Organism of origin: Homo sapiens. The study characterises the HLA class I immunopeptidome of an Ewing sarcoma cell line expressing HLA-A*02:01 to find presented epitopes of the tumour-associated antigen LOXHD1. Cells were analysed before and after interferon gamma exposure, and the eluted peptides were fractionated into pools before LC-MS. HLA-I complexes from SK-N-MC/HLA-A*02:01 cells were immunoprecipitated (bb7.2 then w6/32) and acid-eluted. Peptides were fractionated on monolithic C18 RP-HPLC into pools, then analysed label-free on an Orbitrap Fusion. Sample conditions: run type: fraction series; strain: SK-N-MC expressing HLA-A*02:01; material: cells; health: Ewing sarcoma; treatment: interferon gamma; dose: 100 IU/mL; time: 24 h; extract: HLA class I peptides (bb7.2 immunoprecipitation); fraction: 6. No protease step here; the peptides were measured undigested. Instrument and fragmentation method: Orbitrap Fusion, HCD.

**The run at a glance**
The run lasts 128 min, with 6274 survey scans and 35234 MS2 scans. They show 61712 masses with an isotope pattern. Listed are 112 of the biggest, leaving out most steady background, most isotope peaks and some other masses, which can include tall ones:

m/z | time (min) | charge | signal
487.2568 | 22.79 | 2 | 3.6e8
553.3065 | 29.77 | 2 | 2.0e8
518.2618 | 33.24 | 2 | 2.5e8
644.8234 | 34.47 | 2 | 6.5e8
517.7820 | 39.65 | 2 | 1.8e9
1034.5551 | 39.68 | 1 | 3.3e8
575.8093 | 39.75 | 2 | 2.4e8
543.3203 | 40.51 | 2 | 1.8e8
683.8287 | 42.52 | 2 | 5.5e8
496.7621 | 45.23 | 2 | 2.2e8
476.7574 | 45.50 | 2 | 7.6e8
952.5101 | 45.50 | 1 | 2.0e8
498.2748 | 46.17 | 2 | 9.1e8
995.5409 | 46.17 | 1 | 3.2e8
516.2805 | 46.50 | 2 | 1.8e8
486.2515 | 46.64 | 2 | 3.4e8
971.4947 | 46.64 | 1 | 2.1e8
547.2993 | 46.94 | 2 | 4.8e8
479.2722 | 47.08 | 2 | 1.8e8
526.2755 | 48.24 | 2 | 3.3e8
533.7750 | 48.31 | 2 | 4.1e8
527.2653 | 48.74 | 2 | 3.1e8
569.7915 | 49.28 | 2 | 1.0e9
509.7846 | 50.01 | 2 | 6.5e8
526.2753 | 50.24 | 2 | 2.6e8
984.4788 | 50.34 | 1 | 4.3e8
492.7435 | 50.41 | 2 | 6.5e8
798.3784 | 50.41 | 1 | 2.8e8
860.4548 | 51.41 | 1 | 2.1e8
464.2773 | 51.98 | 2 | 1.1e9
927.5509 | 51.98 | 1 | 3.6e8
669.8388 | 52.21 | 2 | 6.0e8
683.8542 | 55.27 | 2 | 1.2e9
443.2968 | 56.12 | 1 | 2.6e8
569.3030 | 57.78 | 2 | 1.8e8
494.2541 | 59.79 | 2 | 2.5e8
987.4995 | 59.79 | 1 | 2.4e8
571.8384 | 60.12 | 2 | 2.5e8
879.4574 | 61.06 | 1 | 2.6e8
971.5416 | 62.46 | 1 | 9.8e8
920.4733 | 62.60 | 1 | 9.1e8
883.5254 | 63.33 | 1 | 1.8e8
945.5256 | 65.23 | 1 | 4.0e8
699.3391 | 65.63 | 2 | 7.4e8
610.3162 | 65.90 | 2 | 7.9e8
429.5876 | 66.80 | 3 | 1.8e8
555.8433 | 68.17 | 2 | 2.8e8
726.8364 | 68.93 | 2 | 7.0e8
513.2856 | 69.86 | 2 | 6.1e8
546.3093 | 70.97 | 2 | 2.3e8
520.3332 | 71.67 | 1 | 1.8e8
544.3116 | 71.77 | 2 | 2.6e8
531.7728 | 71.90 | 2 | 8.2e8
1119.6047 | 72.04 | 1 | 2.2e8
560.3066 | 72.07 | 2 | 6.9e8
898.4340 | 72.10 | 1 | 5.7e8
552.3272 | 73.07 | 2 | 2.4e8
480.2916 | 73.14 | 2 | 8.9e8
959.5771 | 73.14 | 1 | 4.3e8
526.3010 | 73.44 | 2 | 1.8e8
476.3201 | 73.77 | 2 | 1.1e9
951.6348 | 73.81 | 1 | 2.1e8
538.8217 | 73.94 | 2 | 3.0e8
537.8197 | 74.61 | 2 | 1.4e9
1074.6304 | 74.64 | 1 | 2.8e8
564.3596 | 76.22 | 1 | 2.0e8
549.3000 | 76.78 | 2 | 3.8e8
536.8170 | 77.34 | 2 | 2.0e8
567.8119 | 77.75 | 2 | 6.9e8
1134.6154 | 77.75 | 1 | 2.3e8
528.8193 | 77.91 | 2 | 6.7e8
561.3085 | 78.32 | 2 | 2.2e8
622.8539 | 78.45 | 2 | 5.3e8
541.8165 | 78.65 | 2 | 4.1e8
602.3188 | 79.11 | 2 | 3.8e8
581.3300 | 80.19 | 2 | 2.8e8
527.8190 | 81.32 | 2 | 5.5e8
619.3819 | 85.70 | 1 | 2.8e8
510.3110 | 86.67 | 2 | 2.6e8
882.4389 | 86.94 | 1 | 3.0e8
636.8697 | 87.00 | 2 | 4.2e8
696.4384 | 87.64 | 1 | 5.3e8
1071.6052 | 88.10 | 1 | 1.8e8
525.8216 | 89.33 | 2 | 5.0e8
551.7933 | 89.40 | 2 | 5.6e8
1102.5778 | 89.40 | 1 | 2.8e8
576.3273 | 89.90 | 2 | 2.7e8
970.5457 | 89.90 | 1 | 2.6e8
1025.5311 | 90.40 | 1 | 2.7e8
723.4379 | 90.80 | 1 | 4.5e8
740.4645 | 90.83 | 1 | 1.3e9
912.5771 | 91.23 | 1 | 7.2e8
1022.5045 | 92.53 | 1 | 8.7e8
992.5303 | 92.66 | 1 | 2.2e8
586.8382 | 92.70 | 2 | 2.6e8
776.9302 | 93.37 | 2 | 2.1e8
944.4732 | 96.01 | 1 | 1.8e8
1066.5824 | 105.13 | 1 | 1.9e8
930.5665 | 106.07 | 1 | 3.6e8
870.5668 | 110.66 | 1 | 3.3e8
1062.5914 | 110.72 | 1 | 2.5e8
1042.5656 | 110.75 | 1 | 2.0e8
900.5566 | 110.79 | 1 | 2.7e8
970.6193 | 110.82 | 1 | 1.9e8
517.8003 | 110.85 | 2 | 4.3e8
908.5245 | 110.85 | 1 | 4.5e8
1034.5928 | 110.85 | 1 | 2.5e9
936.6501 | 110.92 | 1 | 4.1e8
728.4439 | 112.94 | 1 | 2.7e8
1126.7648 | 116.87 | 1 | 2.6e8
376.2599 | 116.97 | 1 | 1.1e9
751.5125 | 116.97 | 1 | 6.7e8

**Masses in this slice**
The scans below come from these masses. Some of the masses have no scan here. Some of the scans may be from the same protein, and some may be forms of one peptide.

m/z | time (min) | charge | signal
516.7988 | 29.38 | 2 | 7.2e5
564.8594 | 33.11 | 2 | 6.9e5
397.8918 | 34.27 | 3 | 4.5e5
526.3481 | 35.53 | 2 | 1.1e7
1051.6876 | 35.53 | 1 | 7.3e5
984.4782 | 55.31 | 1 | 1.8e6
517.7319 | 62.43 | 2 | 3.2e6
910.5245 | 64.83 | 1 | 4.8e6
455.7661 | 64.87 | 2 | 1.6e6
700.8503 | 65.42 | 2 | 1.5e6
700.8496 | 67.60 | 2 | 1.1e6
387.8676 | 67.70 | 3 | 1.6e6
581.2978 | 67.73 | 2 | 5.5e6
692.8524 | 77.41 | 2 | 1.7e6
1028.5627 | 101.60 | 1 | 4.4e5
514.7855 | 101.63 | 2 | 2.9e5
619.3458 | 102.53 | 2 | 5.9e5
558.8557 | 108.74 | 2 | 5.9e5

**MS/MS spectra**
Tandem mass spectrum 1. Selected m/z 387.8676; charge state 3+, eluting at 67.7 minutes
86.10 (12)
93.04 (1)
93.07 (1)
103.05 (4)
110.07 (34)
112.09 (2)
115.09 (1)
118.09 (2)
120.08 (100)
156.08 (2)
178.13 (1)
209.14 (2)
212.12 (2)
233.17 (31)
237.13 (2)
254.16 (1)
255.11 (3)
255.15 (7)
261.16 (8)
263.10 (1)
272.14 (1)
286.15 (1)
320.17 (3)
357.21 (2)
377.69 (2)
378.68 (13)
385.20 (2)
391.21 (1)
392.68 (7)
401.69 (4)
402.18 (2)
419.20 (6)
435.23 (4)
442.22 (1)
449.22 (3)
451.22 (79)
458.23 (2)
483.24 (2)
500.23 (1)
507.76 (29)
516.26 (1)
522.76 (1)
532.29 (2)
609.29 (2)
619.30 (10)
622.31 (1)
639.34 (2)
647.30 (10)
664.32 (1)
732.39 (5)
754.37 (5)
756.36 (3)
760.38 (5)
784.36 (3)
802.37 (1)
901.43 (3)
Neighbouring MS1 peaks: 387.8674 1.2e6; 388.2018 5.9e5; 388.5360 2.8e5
Peptide: FLFDRPMHV
P(correct): 99%
From: Myelin expression factor 2 (MYEF2, Q9P2K5)
Assigned peaks:
y1: 118.09
y2: 255.15
y4: 483.24
y5: 639.34
y5^2+: 320.17
y6: 754.37
y6^2+: 377.69
y7: 901.43
y7^2+: 451.22
y8^2+: 507.76
b2: 261.16
b8^2+: 522.76
y2-18: 237.13
y5-17: 622.31
y7-18^2+: 442.22
a2: 233.17
internal-RP: 254.16
internal-FD: 263.10
internal-DR: 272.14
internal-RPM: 385.20
internal-FDR: 419.20
internal-DRPM: 500.23
internal-FDRP: 516.26
internal-LFDR: 532.29
immonium L/I: 86.10
immonium H: 110.07
immonium R-17: 112.09
immonium F: 120.08

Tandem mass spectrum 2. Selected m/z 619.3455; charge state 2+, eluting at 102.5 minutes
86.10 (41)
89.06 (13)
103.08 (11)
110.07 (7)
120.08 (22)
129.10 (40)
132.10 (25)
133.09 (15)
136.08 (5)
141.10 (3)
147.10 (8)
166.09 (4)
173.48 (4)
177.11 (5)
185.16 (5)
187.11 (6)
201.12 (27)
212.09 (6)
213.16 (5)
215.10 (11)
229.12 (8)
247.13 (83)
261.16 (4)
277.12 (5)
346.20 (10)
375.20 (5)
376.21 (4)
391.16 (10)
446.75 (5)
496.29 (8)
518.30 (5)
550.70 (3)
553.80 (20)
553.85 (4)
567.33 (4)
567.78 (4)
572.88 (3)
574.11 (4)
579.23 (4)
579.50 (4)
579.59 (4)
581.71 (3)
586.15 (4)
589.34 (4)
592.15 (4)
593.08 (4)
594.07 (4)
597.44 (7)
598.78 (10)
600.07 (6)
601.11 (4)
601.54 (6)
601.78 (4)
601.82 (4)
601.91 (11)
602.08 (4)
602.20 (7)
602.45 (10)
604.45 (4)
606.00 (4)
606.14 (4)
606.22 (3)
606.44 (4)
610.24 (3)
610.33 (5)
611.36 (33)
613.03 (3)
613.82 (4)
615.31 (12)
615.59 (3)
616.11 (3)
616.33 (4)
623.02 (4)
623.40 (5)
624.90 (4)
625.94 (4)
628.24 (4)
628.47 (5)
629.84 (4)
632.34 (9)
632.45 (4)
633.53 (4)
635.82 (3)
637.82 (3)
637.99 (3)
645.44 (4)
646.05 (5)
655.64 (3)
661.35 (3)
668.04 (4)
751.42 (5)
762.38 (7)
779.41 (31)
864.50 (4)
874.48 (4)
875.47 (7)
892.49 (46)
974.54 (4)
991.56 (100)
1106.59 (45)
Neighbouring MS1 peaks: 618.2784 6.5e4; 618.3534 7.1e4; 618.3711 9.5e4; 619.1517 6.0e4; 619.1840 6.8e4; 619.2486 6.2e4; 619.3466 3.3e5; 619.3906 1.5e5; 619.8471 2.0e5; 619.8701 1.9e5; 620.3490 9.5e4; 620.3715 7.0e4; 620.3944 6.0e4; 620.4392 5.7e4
Peptide: KLFENFLVDI
P(correct): 99%
From: Inositol 1,4,5-trisphosphate-gated calcium channel ITPR1 (ITPR1, Q14643)
Assigned peaks:
y1: 132.10
y2: 247.13
y3: 346.20
b4: 518.30
b5: 632.34
b6: 779.41
b7: 892.49
b7^2+: 446.75
b8: 991.56
b8^2+: 496.29
b9: 1106.59
b9^2+: 553.80
y2-18: 229.12
b5-17: 615.31
b6-17: 762.38
b7-18: 874.48
b7-17: 875.47
b8-17: 974.54
a7: 864.50
internal-LV-28: 185.16
internal-VD-28: 187.11
internal-LV: 213.16
internal-VD: 215.10
internal-LF: 261.16
internal-FE: 277.12
internal-NFL: 375.20
internal-FEN: 391.16
immonium L/I: 86.10
immonium F: 120.08

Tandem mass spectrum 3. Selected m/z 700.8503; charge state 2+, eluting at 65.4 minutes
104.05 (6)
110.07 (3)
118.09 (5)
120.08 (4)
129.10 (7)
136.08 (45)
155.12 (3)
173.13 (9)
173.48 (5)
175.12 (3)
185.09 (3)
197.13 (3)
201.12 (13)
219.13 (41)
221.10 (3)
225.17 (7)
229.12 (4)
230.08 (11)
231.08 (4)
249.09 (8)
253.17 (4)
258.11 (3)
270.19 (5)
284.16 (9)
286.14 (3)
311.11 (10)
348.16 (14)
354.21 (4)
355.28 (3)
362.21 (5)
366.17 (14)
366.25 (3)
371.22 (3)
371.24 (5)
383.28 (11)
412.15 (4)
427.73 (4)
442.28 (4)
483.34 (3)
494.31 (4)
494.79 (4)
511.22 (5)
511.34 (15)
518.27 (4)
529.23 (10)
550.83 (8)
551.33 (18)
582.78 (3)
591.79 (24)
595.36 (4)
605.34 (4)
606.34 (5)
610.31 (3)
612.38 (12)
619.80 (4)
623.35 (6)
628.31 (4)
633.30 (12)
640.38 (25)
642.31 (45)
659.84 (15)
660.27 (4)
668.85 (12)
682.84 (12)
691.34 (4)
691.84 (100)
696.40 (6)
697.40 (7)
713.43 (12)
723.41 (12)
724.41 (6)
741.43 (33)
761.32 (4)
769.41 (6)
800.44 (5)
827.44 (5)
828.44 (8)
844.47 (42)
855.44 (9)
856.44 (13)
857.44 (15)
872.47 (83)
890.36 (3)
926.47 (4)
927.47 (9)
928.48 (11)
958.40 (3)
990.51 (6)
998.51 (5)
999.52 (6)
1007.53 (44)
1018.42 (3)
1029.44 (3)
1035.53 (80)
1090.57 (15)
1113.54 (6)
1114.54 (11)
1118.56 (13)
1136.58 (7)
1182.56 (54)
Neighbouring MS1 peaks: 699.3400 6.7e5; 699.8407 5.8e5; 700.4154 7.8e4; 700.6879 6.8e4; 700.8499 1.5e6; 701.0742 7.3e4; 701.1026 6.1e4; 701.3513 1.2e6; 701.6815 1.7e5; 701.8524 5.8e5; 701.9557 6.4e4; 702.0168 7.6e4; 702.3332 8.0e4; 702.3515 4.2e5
Peptide: RLLQETMYM(+15.99)TV
P(correct): 99%
From: G2/mitotic-specific cyclin-B1 (CCNB1, P14635)
Assigned peaks:
y1: 118.09
y2: 219.13
y3: 366.17
y4: 529.23
y5: 660.27
y6: 761.32
y7: 890.36
y8: 1018.42
b2: 270.19
b3: 383.28
b4: 511.34
b5: 640.38
b6: 741.43
b6^2+: 371.22
b7: 872.47
b8: 1035.53
b8^2+: 518.27
b9: 1182.56
b9^2+: 591.79
b10^2+: 642.31
y2-18: 201.12
y3-18: 348.16
y4-18: 511.22
b2-17: 253.17
b3-17: 366.25
b4-17: 494.31
b5-17: 623.35
b6-18: 723.41
b6-17: 724.41
b6-18^2+: 362.21
b7-17: 855.44
b7-18^2+: 427.73
b9-64: 1118.56
b9-18^2+: 582.78
b10-18^2+: 633.30
a3: 355.28
a4: 483.34
a5: 612.38
a6: 713.43
a7: 844.47
a8: 1007.53
p-64^2+: 668.85
p-18^2+: 691.84
internal-M(+15.99)T-28: 221.10
internal-M(+15.99)T-18: 231.08
internal-M(+15.99)T: 249.09
internal-QE: 258.11
internal-YM(+15.99): 311.11
internal-YM(+15.99)T: 412.15
immonium M: 104.05
immonium Y: 136.08

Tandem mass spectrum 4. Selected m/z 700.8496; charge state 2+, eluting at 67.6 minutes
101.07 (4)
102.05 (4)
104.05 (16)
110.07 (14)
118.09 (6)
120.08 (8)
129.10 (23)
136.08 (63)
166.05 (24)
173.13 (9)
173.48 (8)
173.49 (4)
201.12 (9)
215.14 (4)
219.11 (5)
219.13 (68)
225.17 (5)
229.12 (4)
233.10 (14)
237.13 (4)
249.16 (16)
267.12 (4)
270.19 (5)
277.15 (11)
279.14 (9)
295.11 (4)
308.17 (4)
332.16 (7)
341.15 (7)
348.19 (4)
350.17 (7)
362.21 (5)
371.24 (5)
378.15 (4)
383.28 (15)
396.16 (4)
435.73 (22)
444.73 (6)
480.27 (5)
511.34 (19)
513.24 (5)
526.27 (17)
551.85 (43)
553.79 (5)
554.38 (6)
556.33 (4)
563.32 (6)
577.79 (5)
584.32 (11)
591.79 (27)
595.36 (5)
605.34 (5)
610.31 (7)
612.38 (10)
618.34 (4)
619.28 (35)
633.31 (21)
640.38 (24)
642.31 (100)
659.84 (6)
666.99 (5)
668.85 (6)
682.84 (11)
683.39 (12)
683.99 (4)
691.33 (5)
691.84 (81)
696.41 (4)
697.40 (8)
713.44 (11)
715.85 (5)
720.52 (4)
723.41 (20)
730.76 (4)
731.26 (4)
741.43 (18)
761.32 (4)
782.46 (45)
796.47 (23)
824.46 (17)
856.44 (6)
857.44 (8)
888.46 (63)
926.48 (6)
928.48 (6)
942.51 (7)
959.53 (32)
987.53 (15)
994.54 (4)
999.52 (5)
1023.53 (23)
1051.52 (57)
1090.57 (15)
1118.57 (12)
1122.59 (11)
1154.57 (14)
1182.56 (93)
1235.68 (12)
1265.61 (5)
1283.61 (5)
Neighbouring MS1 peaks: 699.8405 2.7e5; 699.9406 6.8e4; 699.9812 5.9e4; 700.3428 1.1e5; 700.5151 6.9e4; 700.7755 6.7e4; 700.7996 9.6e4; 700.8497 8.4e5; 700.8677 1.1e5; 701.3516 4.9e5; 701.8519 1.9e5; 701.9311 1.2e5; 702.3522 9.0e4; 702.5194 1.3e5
The same precursor as scan 3, but 2 min later. A modification may sit on another residue here, which would move the fragments between the two sites. Shared peaks include scan 3's b5, b6, b9, b9^2+, b10^2+, y1, y2 and y6.
Peptide: RLLQETM(+15.99)YMTV
P(correct): 99%
From: G2/mitotic-specific cyclin-B1 (CCNB1, P14635)
Assigned peaks:
y1: 118.09
y2: 219.13
y3: 350.17
y4: 513.24
y6: 761.32
b2: 270.19
b3: 383.28
b4: 511.34
b5: 640.38
b6: 741.43
b7: 888.46
b7^2+: 444.73
b8: 1051.52
b8^2+: 526.27
b9: 1182.56
b9^2+: 591.79
b10: 1283.61
b10^2+: 642.31
y2-18: 201.12
y3-18: 332.16
b6-18: 723.41
b6-18^2+: 362.21
b7-64: 824.46
b7-18^2+: 435.73
b8-64: 987.53
b9-64: 1118.57
b10-18: 1265.61
b10-18^2+: 633.31
a5: 612.38
a8: 1023.53
a9: 1154.57
p-64^2+: 668.85
p-18^2+: 691.84
internal-MT: 233.10
internal-YM-28: 267.12
internal-YM: 295.11
internal-YMT-18: 378.15
internal-YMT: 396.16
immonium Q: 101.07
immonium E: 102.05
immonium M: 104.05
immonium Y: 136.08

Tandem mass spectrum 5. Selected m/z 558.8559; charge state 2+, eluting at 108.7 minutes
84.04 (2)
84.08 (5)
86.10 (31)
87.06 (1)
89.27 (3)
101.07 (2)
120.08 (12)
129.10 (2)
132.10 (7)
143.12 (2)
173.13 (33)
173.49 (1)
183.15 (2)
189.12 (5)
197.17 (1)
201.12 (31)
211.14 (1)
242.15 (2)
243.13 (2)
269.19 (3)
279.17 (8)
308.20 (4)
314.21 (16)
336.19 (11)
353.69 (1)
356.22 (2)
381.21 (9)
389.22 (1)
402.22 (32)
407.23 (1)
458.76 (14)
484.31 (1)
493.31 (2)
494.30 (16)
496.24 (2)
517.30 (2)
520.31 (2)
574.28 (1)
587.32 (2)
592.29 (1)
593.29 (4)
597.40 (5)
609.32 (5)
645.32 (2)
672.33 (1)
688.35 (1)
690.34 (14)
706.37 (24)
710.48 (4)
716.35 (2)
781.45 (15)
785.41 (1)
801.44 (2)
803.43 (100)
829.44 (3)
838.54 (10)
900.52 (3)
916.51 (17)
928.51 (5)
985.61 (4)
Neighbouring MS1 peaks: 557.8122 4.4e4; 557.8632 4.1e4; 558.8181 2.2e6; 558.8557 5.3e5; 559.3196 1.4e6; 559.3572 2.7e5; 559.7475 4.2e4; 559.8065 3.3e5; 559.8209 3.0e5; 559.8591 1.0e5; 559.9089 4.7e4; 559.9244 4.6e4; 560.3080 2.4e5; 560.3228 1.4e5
Peptide: KIIEILQFI
P(correct): 60%
Other possibilities: KILEILQFI - 40%
From: Inositol 1,4,5-trisphosphate-gated calcium channel ITPR1 (ITPR1, Q14643) (or a close relative)
Assigned peaks for the leading candidate:
y1: 132.10
y2: 279.17
y3: 407.23
y4: 520.31
b4: 484.31
b5: 597.40
b6: 710.48
b7: 838.54
b8: 985.61
b8^2+: 493.31
y3-18: 389.22
immonium E-18: 84.04
immonium K-17: 84.08
immonium L/I: 86.10
immonium Q: 101.07
immonium F: 120.08

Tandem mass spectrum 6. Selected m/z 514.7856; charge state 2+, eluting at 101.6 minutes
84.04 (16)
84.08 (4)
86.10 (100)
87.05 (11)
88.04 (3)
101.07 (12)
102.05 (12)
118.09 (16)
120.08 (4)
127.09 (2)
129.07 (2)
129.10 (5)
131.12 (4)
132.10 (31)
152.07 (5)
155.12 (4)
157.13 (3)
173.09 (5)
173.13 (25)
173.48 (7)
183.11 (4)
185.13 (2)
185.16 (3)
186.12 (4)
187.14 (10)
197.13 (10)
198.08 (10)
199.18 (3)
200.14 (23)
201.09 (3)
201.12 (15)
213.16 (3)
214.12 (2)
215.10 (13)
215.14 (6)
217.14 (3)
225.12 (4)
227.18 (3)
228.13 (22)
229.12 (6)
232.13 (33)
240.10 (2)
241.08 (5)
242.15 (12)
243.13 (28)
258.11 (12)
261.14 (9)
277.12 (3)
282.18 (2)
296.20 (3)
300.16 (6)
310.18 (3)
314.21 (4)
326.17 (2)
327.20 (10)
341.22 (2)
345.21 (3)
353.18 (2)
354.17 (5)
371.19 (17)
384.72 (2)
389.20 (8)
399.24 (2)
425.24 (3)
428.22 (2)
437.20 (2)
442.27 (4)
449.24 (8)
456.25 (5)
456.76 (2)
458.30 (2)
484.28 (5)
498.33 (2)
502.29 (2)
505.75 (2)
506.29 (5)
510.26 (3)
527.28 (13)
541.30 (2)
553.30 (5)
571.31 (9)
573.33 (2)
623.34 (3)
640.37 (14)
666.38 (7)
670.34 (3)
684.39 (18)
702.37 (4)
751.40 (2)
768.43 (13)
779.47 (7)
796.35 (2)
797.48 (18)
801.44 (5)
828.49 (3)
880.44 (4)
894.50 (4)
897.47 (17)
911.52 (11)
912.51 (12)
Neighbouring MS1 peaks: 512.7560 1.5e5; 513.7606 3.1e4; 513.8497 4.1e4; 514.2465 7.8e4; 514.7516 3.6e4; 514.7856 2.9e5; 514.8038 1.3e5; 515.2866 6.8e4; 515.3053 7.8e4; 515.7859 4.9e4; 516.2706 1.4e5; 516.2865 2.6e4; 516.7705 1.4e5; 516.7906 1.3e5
Peptide: NLVEALQEL
P(correct): 99%
From: Transcription elongation factor A N-terminal and central domain-containing protein 2 (TCEANC2, Q96MN5)
Assigned peaks:
y1: 132.10
y2: 261.14
y3: 389.20
y4: 502.29
y5: 573.33
y6: 702.37
y7: 801.44
b2: 228.13
b3: 327.20
b4: 456.25
b5: 527.28
b6: 640.37
b7: 768.43
b8: 897.47
y2-18: 243.13
y3-18: 371.19
y4-18: 484.28
b3-17: 310.18
b5-17: 510.26
b6-17: 623.34
b7-17: 751.40
b8-17: 880.44
a1: 87.05
a2: 200.14
internal-AL-28: 157.13
internal-EA-28: 173.09
internal-AL: 185.13
internal-LV-28: 185.16
internal-EA: 201.09
internal-VE-28: 201.12
internal-LV: 213.16
internal-VE: 229.12
internal-QE-18: 240.10
internal-LQ: 242.15
internal-QE: 258.11
internal-VEA: 300.16
immonium E-18: 84.04
immonium L/I: 86.10
immonium Q: 101.07
immonium E: 102.05

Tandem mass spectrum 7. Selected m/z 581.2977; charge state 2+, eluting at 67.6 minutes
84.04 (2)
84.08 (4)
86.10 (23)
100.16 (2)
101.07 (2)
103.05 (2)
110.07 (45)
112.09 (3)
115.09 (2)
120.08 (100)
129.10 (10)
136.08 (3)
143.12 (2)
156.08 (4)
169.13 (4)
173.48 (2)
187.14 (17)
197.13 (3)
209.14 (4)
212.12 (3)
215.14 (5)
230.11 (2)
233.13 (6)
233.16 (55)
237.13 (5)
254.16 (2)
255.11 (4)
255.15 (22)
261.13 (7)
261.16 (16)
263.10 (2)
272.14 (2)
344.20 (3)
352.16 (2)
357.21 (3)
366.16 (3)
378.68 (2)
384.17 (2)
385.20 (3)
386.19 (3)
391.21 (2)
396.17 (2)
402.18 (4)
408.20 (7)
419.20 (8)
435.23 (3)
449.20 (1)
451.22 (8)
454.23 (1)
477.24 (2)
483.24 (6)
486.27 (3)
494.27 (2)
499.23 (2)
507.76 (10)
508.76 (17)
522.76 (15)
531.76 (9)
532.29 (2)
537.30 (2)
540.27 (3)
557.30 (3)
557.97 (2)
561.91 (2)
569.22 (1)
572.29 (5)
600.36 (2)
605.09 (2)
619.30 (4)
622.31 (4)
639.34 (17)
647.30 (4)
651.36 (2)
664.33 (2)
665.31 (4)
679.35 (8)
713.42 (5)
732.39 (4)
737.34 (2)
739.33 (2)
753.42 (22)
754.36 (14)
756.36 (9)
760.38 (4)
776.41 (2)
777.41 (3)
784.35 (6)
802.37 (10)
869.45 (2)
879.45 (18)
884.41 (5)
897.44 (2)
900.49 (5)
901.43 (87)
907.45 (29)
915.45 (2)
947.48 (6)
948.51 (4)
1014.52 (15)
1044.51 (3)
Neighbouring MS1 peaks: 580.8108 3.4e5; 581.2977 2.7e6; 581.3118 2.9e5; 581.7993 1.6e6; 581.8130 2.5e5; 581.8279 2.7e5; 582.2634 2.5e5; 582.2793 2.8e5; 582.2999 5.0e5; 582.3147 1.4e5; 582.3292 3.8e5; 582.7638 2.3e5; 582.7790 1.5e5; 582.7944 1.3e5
Same neutral mass as scan 1, in a different charge state and at about the same time. The peaks in common include that scan's b8^2+, y2, y4, y5, y6, y7, y7^2+ and y8^2+.
Peptide: FLFDRPMHV
P(correct): 99%
From: Myelin expression factor 2 (MYEF2, Q9P2K5)
Assigned peaks:
y2: 255.15
y3: 386.19
y4: 483.24
y5: 639.34
y6: 754.36
y7: 901.43
y7^2+: 451.22
y8: 1014.52
y8^2+: 507.76
b2: 261.16
b5: 679.35
b6: 776.41
b7: 907.45
b7^2+: 454.23
b8: 1044.51
b8^2+: 522.76
y2-18: 237.13
y5-17: 622.31
y6-17: 737.34
y7-17: 884.41
a2: 233.16
a5: 651.36
a7: 879.45
p-18^2+: 572.29
internal-RP: 254.16
internal-FD: 263.10
internal-DR: 272.14
internal-PMH: 366.16
internal-RPM: 385.20
internal-FDR: 419.20
internal-LFDR: 532.29
immonium L/I: 86.10
immonium H: 110.07
immonium R-17: 112.09
immonium F: 120.08

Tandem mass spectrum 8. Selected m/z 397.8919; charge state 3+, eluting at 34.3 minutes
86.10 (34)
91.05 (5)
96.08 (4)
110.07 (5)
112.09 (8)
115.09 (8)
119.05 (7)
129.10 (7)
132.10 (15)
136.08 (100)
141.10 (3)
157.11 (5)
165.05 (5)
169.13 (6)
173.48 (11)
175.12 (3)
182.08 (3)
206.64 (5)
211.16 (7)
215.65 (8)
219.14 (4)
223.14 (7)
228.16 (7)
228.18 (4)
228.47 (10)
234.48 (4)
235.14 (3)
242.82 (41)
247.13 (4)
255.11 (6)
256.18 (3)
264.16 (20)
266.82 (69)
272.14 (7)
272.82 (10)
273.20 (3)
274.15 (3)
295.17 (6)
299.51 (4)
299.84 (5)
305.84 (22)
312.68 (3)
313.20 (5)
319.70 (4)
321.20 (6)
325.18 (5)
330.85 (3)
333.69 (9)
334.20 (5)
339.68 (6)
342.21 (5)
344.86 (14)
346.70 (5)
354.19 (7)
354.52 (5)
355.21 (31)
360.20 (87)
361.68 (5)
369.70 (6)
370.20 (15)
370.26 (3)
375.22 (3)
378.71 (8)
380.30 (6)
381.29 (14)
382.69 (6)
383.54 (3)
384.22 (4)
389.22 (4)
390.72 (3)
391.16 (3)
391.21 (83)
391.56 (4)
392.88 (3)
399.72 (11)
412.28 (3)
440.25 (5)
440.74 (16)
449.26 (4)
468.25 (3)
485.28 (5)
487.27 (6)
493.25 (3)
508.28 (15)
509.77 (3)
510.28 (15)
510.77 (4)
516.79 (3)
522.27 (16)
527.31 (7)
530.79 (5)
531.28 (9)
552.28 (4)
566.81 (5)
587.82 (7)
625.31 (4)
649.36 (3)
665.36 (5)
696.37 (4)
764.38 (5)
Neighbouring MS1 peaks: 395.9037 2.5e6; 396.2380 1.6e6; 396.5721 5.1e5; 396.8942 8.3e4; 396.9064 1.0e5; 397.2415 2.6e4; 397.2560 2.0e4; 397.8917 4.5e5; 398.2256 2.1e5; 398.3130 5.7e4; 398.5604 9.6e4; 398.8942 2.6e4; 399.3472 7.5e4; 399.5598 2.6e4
Peptide: RVRDRDVYL
P(correct): 99%
From: HAUS augmin-like complex subunit 1 (HAUS1, Q96CS2)
Assigned peaks:
y1: 132.10
y2: 295.17
y5: 665.36
b2: 256.18
b3: 412.28
b3^2+: 206.64
b4: 527.31
b4^2+: 264.16
b5^2+: 342.21
b6^2+: 399.72
b7^2+: 449.26
b8^2+: 530.79
y8-17^2+: 509.77
b4-17: 510.28
b5-17^2+: 333.69
b6-18^2+: 390.72
b6-17^2+: 391.21
b7-18^2+: 440.25
b7-17^2+: 440.74
b8-17^2+: 522.27
a2: 228.18
immonium L/I: 86.10
immonium R-17: 112.09
immonium Y: 136.08

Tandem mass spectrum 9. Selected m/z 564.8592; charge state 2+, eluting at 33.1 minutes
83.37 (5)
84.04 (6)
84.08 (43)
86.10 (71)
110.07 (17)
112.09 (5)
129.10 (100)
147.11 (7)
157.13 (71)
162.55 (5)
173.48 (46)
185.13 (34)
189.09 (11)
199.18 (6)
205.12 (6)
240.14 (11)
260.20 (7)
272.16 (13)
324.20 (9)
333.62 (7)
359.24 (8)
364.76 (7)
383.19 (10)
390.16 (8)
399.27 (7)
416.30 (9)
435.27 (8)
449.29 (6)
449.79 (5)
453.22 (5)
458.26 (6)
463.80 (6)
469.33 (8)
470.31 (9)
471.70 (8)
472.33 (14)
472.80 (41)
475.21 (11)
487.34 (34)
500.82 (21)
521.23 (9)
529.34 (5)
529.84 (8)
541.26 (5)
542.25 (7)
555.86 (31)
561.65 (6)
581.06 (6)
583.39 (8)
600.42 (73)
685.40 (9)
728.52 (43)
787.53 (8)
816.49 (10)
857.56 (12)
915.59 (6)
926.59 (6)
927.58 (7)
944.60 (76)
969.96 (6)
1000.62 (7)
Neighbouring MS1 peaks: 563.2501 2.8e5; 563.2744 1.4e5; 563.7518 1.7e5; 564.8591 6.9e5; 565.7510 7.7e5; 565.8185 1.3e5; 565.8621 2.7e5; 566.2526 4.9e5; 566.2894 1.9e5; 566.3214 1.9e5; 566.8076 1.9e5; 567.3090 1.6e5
Peptide: ALSEKLARLK
P(correct): 99%
From: HAUS augmin-like complex subunit 1 (HAUS1, Q96CS2)
Assigned peaks:
y1: 147.11
y2: 260.20
y3: 416.30
y4: 487.34
y5: 600.42
y6: 728.52
y6^2+: 364.76
y7: 857.56
y8: 944.60
y8^2+: 472.80
y9^2+: 529.34
b2: 185.13
b3: 272.16
b8^2+: 435.27
y1-18: 129.10
y3-17: 399.27
y4-18: 469.33
y4-17: 470.31
y5-17: 583.39
y8-18: 926.59
y8-17: 927.58
y8-18^2+: 463.80
b4-18: 383.19
a2: 157.13
p-18^2+: 555.86
internal-LSEK: 458.26
immonium E-18: 84.04
immonium K-17: 84.08
immonium L/I: 86.10
immonium R-17: 112.09

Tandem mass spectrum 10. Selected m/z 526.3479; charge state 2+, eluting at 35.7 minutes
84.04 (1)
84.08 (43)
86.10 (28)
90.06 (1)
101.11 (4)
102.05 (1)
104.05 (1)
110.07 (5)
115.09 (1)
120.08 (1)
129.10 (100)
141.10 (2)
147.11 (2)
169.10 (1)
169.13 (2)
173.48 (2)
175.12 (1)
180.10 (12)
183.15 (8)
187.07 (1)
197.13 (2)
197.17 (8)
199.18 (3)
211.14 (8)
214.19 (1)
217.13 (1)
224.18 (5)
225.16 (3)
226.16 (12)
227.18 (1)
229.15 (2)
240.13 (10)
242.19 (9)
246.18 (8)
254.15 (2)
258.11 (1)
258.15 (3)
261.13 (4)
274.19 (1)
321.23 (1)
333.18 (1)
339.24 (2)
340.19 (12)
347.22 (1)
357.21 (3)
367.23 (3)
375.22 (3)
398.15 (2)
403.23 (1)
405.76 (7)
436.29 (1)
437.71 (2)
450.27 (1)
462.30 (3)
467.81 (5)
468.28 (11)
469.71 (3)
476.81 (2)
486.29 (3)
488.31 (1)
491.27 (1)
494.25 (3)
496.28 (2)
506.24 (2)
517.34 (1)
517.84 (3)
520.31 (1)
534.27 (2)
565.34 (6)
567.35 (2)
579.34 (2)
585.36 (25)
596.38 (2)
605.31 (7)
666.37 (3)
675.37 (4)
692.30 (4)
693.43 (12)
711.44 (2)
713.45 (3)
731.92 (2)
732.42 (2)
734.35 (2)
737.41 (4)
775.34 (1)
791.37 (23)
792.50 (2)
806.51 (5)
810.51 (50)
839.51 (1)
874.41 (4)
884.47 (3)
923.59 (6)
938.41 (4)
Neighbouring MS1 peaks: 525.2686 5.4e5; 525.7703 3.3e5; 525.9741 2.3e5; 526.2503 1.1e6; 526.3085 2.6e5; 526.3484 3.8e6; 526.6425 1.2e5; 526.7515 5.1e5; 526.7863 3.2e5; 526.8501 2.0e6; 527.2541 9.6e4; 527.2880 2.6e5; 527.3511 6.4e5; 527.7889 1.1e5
Peptide: KLPKPLEKV
P(correct): 99%
From: G2/mitotic-specific cyclin-B1 (CCNB1, P14635)
Assigned peaks:
y2: 246.18
y3: 375.22
y4: 488.31
y5: 585.36
y6: 713.45
y7: 810.51
y7^2+: 405.76
y8: 923.59
y8^2+: 462.30
b2: 242.19
b3: 339.24
b7: 806.51
b8^2+: 467.81
y2-17: 229.15
y3-18: 357.21
y5-18: 567.35
y7-18: 792.50
b2-18: 224.18
b2-17: 225.16
b3-18: 321.23
b5-17^2+: 274.19
a1: 101.11
a2: 214.19
p-18^2+: 517.34
p-17^2+: 517.84
internal-PLE: 340.19
internal-LPKP: 436.29
internal-KPLE: 468.28
internal-PKPLE: 565.34
internal-PKPLEK: 693.43
immonium E-18: 84.04
immonium K-17: 84.08
immonium L/I: 86.10
immonium E: 102.05
Another precursor seems to contribute: IM(+15.99)GEAMERV/2 at m/z 526.25, with b2 261.13, y3 403.23, y4 534.27, y5 605.31, y6 734.35, y7 791.37, y8 938.41

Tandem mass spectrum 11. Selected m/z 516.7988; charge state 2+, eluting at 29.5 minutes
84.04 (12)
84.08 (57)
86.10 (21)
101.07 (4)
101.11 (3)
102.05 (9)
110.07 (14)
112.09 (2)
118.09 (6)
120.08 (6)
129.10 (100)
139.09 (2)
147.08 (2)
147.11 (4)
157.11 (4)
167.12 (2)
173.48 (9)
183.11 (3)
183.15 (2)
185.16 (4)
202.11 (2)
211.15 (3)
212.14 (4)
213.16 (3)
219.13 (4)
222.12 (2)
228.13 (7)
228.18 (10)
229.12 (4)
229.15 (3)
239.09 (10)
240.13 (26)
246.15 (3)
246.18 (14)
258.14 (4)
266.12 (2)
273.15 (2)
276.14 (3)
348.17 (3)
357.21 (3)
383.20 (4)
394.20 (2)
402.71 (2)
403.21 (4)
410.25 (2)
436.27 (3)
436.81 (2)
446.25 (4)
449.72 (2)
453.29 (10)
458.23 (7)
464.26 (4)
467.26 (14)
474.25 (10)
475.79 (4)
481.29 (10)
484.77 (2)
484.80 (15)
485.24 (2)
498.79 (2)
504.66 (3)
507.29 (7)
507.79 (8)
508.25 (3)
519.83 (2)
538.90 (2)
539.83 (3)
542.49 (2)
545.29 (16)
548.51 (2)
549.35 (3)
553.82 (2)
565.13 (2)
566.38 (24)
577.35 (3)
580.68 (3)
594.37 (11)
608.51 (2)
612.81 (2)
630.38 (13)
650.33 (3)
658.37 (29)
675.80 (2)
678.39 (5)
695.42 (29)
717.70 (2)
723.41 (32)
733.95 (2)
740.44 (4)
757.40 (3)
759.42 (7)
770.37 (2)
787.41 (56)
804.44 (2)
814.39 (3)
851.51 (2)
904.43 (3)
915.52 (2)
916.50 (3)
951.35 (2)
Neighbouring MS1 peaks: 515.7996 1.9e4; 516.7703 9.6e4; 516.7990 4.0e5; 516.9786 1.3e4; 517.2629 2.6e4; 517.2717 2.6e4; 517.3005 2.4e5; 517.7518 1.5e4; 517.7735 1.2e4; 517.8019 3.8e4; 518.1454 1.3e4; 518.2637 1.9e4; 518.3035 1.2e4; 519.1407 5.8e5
Peptide: RVM(+15.99)AAIEKV
P(correct): 99%
From: B-cell CLL/lymphoma 7 protein family member A (BCL7A, Q4VC05)
Assigned peaks:
y1: 118.09
y2: 246.18
y6: 630.38
b3: 403.21
b4: 474.25
b5: 545.29
b5^2+: 273.15
b6: 658.37
b7: 787.41
b8: 915.52
y2-17: 229.15
y3-18: 357.21
b4-64: 410.25
b5-64: 481.29
b6-64: 594.37
b7-64: 723.41
b8-64: 851.51
a2: 228.18
a4: 446.25
a7: 759.42
p-64^2+: 484.80
p-18^2+: 507.79
immonium E-18: 84.04
immonium K-17: 84.08
immonium L/I: 86.10
immonium K: 101.11
immonium E: 102.05
immonium R-17: 112.09
Another precursor seems to contribute: KM(+15.99)FQVHQV/2 at m/z 516.77, with y2 246.15, b2 276.14, y3 383.20, b5 650.33, y6 757.40, y7 904.43

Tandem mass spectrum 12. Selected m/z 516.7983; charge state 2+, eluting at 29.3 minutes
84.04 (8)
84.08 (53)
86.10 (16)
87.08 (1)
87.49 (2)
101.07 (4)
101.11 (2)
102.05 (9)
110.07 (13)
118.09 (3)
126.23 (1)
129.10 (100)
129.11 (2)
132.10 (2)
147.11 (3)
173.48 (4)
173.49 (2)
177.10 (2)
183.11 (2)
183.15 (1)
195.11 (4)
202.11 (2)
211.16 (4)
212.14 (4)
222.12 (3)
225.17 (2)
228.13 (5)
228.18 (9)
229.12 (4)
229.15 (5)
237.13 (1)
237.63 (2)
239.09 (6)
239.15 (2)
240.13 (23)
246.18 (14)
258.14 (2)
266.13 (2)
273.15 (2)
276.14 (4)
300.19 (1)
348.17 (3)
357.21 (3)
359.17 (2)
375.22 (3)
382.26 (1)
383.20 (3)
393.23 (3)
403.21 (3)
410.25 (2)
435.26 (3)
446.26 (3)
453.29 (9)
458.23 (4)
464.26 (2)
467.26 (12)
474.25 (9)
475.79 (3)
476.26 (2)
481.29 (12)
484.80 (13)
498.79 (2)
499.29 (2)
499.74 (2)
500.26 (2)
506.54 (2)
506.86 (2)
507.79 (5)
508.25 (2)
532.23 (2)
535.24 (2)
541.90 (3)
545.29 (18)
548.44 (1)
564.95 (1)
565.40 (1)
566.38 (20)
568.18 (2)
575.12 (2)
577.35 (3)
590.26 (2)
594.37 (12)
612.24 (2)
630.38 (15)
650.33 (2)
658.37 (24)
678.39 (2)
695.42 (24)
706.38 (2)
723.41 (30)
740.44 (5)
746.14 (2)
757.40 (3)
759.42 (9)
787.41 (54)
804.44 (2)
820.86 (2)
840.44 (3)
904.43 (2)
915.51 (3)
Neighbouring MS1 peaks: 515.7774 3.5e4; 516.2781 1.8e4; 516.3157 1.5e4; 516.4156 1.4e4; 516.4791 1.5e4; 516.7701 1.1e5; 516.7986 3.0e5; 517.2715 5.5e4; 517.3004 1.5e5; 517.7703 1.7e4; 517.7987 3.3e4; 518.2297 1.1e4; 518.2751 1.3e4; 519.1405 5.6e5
The same precursor as scan 11 and at about the same time. The peaks in common include scan 11's b4, b5, b5^2+, b6, b7, b8, y1 and y2.
Peptide: RVM(+15.99)AAIEKV
P(correct): 99%
From: B-cell CLL/lymphoma 7 protein family member A (BCL7A, Q4VC05)
Assigned peaks:
y1: 118.09
y2: 246.18
y3: 375.22
b3: 403.21
b4: 474.25
b4^2+: 237.63
b5: 545.29
b5^2+: 273.15
b6: 658.37
b7: 787.41
b8: 915.51
y2-17: 229.15
y3-18: 357.21
b2-17: 239.15
b4-64: 410.25
b4-17^2+: 229.12
b5-64: 481.29
b6-64: 594.37
b7-64: 723.41
a2: 228.18
a4: 446.26
a6: 630.38
a7: 759.42
p-64^2+: 484.80
p-18^2+: 507.79
immonium E-18: 84.04
immonium K-17: 84.08
immonium L/I: 86.10
immonium K: 101.11
immonium E: 102.05
Another precursor seems to contribute: KM(+15.99)FQVHQV/2 at m/z 516.77, with b2 276.14, y3 383.20, b5 650.33, y6 757.40, y7 904.43

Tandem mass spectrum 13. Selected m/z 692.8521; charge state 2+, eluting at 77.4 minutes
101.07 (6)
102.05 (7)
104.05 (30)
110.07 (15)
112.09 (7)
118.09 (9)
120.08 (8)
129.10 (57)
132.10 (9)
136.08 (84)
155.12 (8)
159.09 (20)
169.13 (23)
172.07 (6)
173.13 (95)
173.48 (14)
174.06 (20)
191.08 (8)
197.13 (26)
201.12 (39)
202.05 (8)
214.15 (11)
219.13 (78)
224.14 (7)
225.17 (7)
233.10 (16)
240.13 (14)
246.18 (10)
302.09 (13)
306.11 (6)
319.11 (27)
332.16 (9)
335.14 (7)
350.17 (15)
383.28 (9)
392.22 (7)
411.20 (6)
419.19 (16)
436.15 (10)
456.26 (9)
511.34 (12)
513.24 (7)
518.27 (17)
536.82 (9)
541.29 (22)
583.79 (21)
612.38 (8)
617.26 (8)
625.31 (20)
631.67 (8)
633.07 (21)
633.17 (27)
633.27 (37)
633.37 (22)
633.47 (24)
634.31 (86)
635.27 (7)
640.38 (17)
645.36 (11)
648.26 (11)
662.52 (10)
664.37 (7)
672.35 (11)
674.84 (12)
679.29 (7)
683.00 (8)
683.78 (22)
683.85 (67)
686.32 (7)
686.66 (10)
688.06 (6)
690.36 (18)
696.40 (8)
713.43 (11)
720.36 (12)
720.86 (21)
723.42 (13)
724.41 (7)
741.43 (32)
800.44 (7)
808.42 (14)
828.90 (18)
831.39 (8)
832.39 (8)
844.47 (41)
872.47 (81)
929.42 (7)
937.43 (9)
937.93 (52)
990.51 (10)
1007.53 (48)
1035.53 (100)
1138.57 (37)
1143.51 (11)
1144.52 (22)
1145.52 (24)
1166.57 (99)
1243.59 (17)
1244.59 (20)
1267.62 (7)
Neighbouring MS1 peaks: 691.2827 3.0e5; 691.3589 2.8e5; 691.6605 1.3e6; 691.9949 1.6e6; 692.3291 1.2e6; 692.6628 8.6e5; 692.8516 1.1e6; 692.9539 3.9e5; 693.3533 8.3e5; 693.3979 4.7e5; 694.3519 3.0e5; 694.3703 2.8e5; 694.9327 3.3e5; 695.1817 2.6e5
Compared with scan 4, this peptide measures about 16.00 Da lighter. Shared peaks include scan 4's b3, b4, b5, b6, y1, y2, y3 and y4. Shifted by that mass, divided by the ion's charge: that scan's b7 to 872.47, b8 to 1035.53, b8^2+ to 518.27, b9 to 1166.57, b9^2+ to 583.79.
Peptide: RLLQETMYMTV
P(correct): 99%
From: G2/mitotic-specific cyclin-B1 (CCNB1, P14635)
Assigned peaks:
y1: 118.09
y2: 219.13
y3: 350.17
y4: 513.24
b3: 383.28
b4: 511.34
b5: 640.38
b6: 741.43
b7: 872.47
b8: 1035.53
b8^2+: 518.27
b9: 1166.57
b9^2+: 583.79
b10: 1267.62
b10^2+: 634.31
y2-18: 201.12
y3-18: 332.16
b6-18: 723.42
b10-18^2+: 625.31
a5: 612.38
a6: 713.43
a7: 844.47
a8: 1007.53
a9: 1138.57
p-18^2+: 683.85
internal-TM: 233.10
immonium Q: 101.07
immonium E: 102.05
immonium M: 104.05
immonium R-17: 112.09
immonium Y: 136.08

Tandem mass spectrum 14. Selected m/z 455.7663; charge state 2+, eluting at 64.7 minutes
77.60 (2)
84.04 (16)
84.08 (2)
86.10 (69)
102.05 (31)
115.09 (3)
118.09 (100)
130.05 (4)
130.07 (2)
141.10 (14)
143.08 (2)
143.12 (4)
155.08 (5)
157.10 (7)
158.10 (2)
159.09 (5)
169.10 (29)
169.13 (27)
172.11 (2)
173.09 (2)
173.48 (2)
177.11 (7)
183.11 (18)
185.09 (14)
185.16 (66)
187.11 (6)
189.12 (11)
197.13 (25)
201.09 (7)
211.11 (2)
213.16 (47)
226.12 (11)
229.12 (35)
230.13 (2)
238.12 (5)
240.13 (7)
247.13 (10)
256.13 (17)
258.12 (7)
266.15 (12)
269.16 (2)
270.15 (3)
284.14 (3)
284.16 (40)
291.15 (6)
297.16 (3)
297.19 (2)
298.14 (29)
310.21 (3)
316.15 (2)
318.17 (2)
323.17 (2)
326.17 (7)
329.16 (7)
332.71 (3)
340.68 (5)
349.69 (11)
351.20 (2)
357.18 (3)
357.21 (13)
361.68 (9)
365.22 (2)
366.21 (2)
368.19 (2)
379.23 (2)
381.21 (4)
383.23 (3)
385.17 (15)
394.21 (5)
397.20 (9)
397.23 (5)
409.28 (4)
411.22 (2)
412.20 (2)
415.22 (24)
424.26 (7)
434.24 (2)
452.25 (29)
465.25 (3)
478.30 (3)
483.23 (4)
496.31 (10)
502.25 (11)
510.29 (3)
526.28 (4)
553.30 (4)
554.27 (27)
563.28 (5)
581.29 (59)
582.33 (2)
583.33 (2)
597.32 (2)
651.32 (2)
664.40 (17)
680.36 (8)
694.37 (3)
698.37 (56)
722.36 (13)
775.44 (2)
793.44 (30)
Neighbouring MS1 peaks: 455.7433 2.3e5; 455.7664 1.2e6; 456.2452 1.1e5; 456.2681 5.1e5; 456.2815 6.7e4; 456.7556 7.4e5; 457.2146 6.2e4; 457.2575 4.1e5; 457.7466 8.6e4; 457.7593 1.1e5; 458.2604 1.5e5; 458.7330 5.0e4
Peptide: IVPVSPAEV
P(correct): 99%
From: Inositol 1,4,5-trisphosphate-gated calcium channel ITPR1 (ITPR1, Q14643)
Assigned peaks:
y1: 118.09
y2: 247.13
y3: 318.17
y4: 415.22
y5: 502.25
y7: 698.37
b2: 213.16
b3: 310.21
b4: 409.28
b5: 496.31
b7: 664.40
b8: 793.44
y2-18: 229.12
y4-18: 397.20
y7-18: 680.36
b5-18: 478.30
b8-18: 775.44
a2: 185.16
internal-PA-28: 141.10
internal-SP-28: 157.10
internal-PA: 169.10
internal-VP-28: 169.13
internal-AE-28: 173.09
internal-SP: 185.09
internal-VS: 187.11
internal-VP: 197.13
internal-AE: 201.09
internal-SPA-18: 238.12
internal-SPA: 256.13
internal-PVS-18: 266.15
internal-PVS: 284.16
internal-PAE: 298.14
internal-PVSP: 381.21
internal-VPVS: 383.23
internal-SPAE: 385.17
internal-PVSPA: 452.25
internal-PVSPAE: 581.29
immonium E-18: 84.04
immonium L/I: 86.10
immonium E: 102.05

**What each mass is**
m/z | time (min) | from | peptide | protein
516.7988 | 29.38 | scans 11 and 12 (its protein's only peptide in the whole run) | RVM(+15.99)AAIEKV | BCL7A (rests on one peptide)
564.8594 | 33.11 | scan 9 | ALSEKLARLK | HAUS1
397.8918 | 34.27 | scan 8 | RVRDRDVYL | HAUS1
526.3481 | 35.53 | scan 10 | KLPKPLEKV | CCNB1
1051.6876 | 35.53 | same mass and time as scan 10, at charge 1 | KLPKPLEKV | CCNB1
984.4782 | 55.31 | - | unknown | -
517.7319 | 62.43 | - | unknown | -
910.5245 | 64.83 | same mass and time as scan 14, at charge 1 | IVPVSPAEV | ITPR1
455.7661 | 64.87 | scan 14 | IVPVSPAEV | ITPR1
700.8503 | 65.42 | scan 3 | RLLQETMYM(+15.99)TV | CCNB1
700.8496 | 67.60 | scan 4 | RLLQETM(+15.99)YMTV | CCNB1
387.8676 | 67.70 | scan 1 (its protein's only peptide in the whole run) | FLFDRPMHV | MYEF2 (rests on one peptide)
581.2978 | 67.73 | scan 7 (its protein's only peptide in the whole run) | FLFDRPMHV | MYEF2 (rests on one peptide)
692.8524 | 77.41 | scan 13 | RLLQETMYMTV | CCNB1
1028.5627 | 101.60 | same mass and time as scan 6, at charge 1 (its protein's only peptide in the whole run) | NLVEALQEL | TCEANC2 (rests on one peptide)
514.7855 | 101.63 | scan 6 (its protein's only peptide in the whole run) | NLVEALQEL | TCEANC2 (rests on one peptide)
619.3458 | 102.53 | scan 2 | KLFENFLVDI | ITPR1
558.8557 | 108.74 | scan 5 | KIIEILQFI (I or L uncertain) | ITPR1 (or a close relative)

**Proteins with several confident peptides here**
- Scans 2, 5 and 14: 3 peptides of Inositol 1,4,5-trisphosphate-gated calcium channel ITPR1 (ITPR1, Q14643). These scans cover residues 432-440, 983-991 and 1458-1467 of its 2758 residues. 1 of the peptides could also come from a close relative.
- Scans 3, 4, 10 and 13: 2 peptides of G2/mitotic-specific cyclin-B1 (CCNB1, P14635). These scans cover residues 78-86 and 217-227 of its 433 residues.
- Scans 8 and 9: 2 peptides of HAUS augmin-like complex subunit 1 (HAUS1, Q96CS2). These scans cover residues 45-53 and 219-228 of its 278 residues.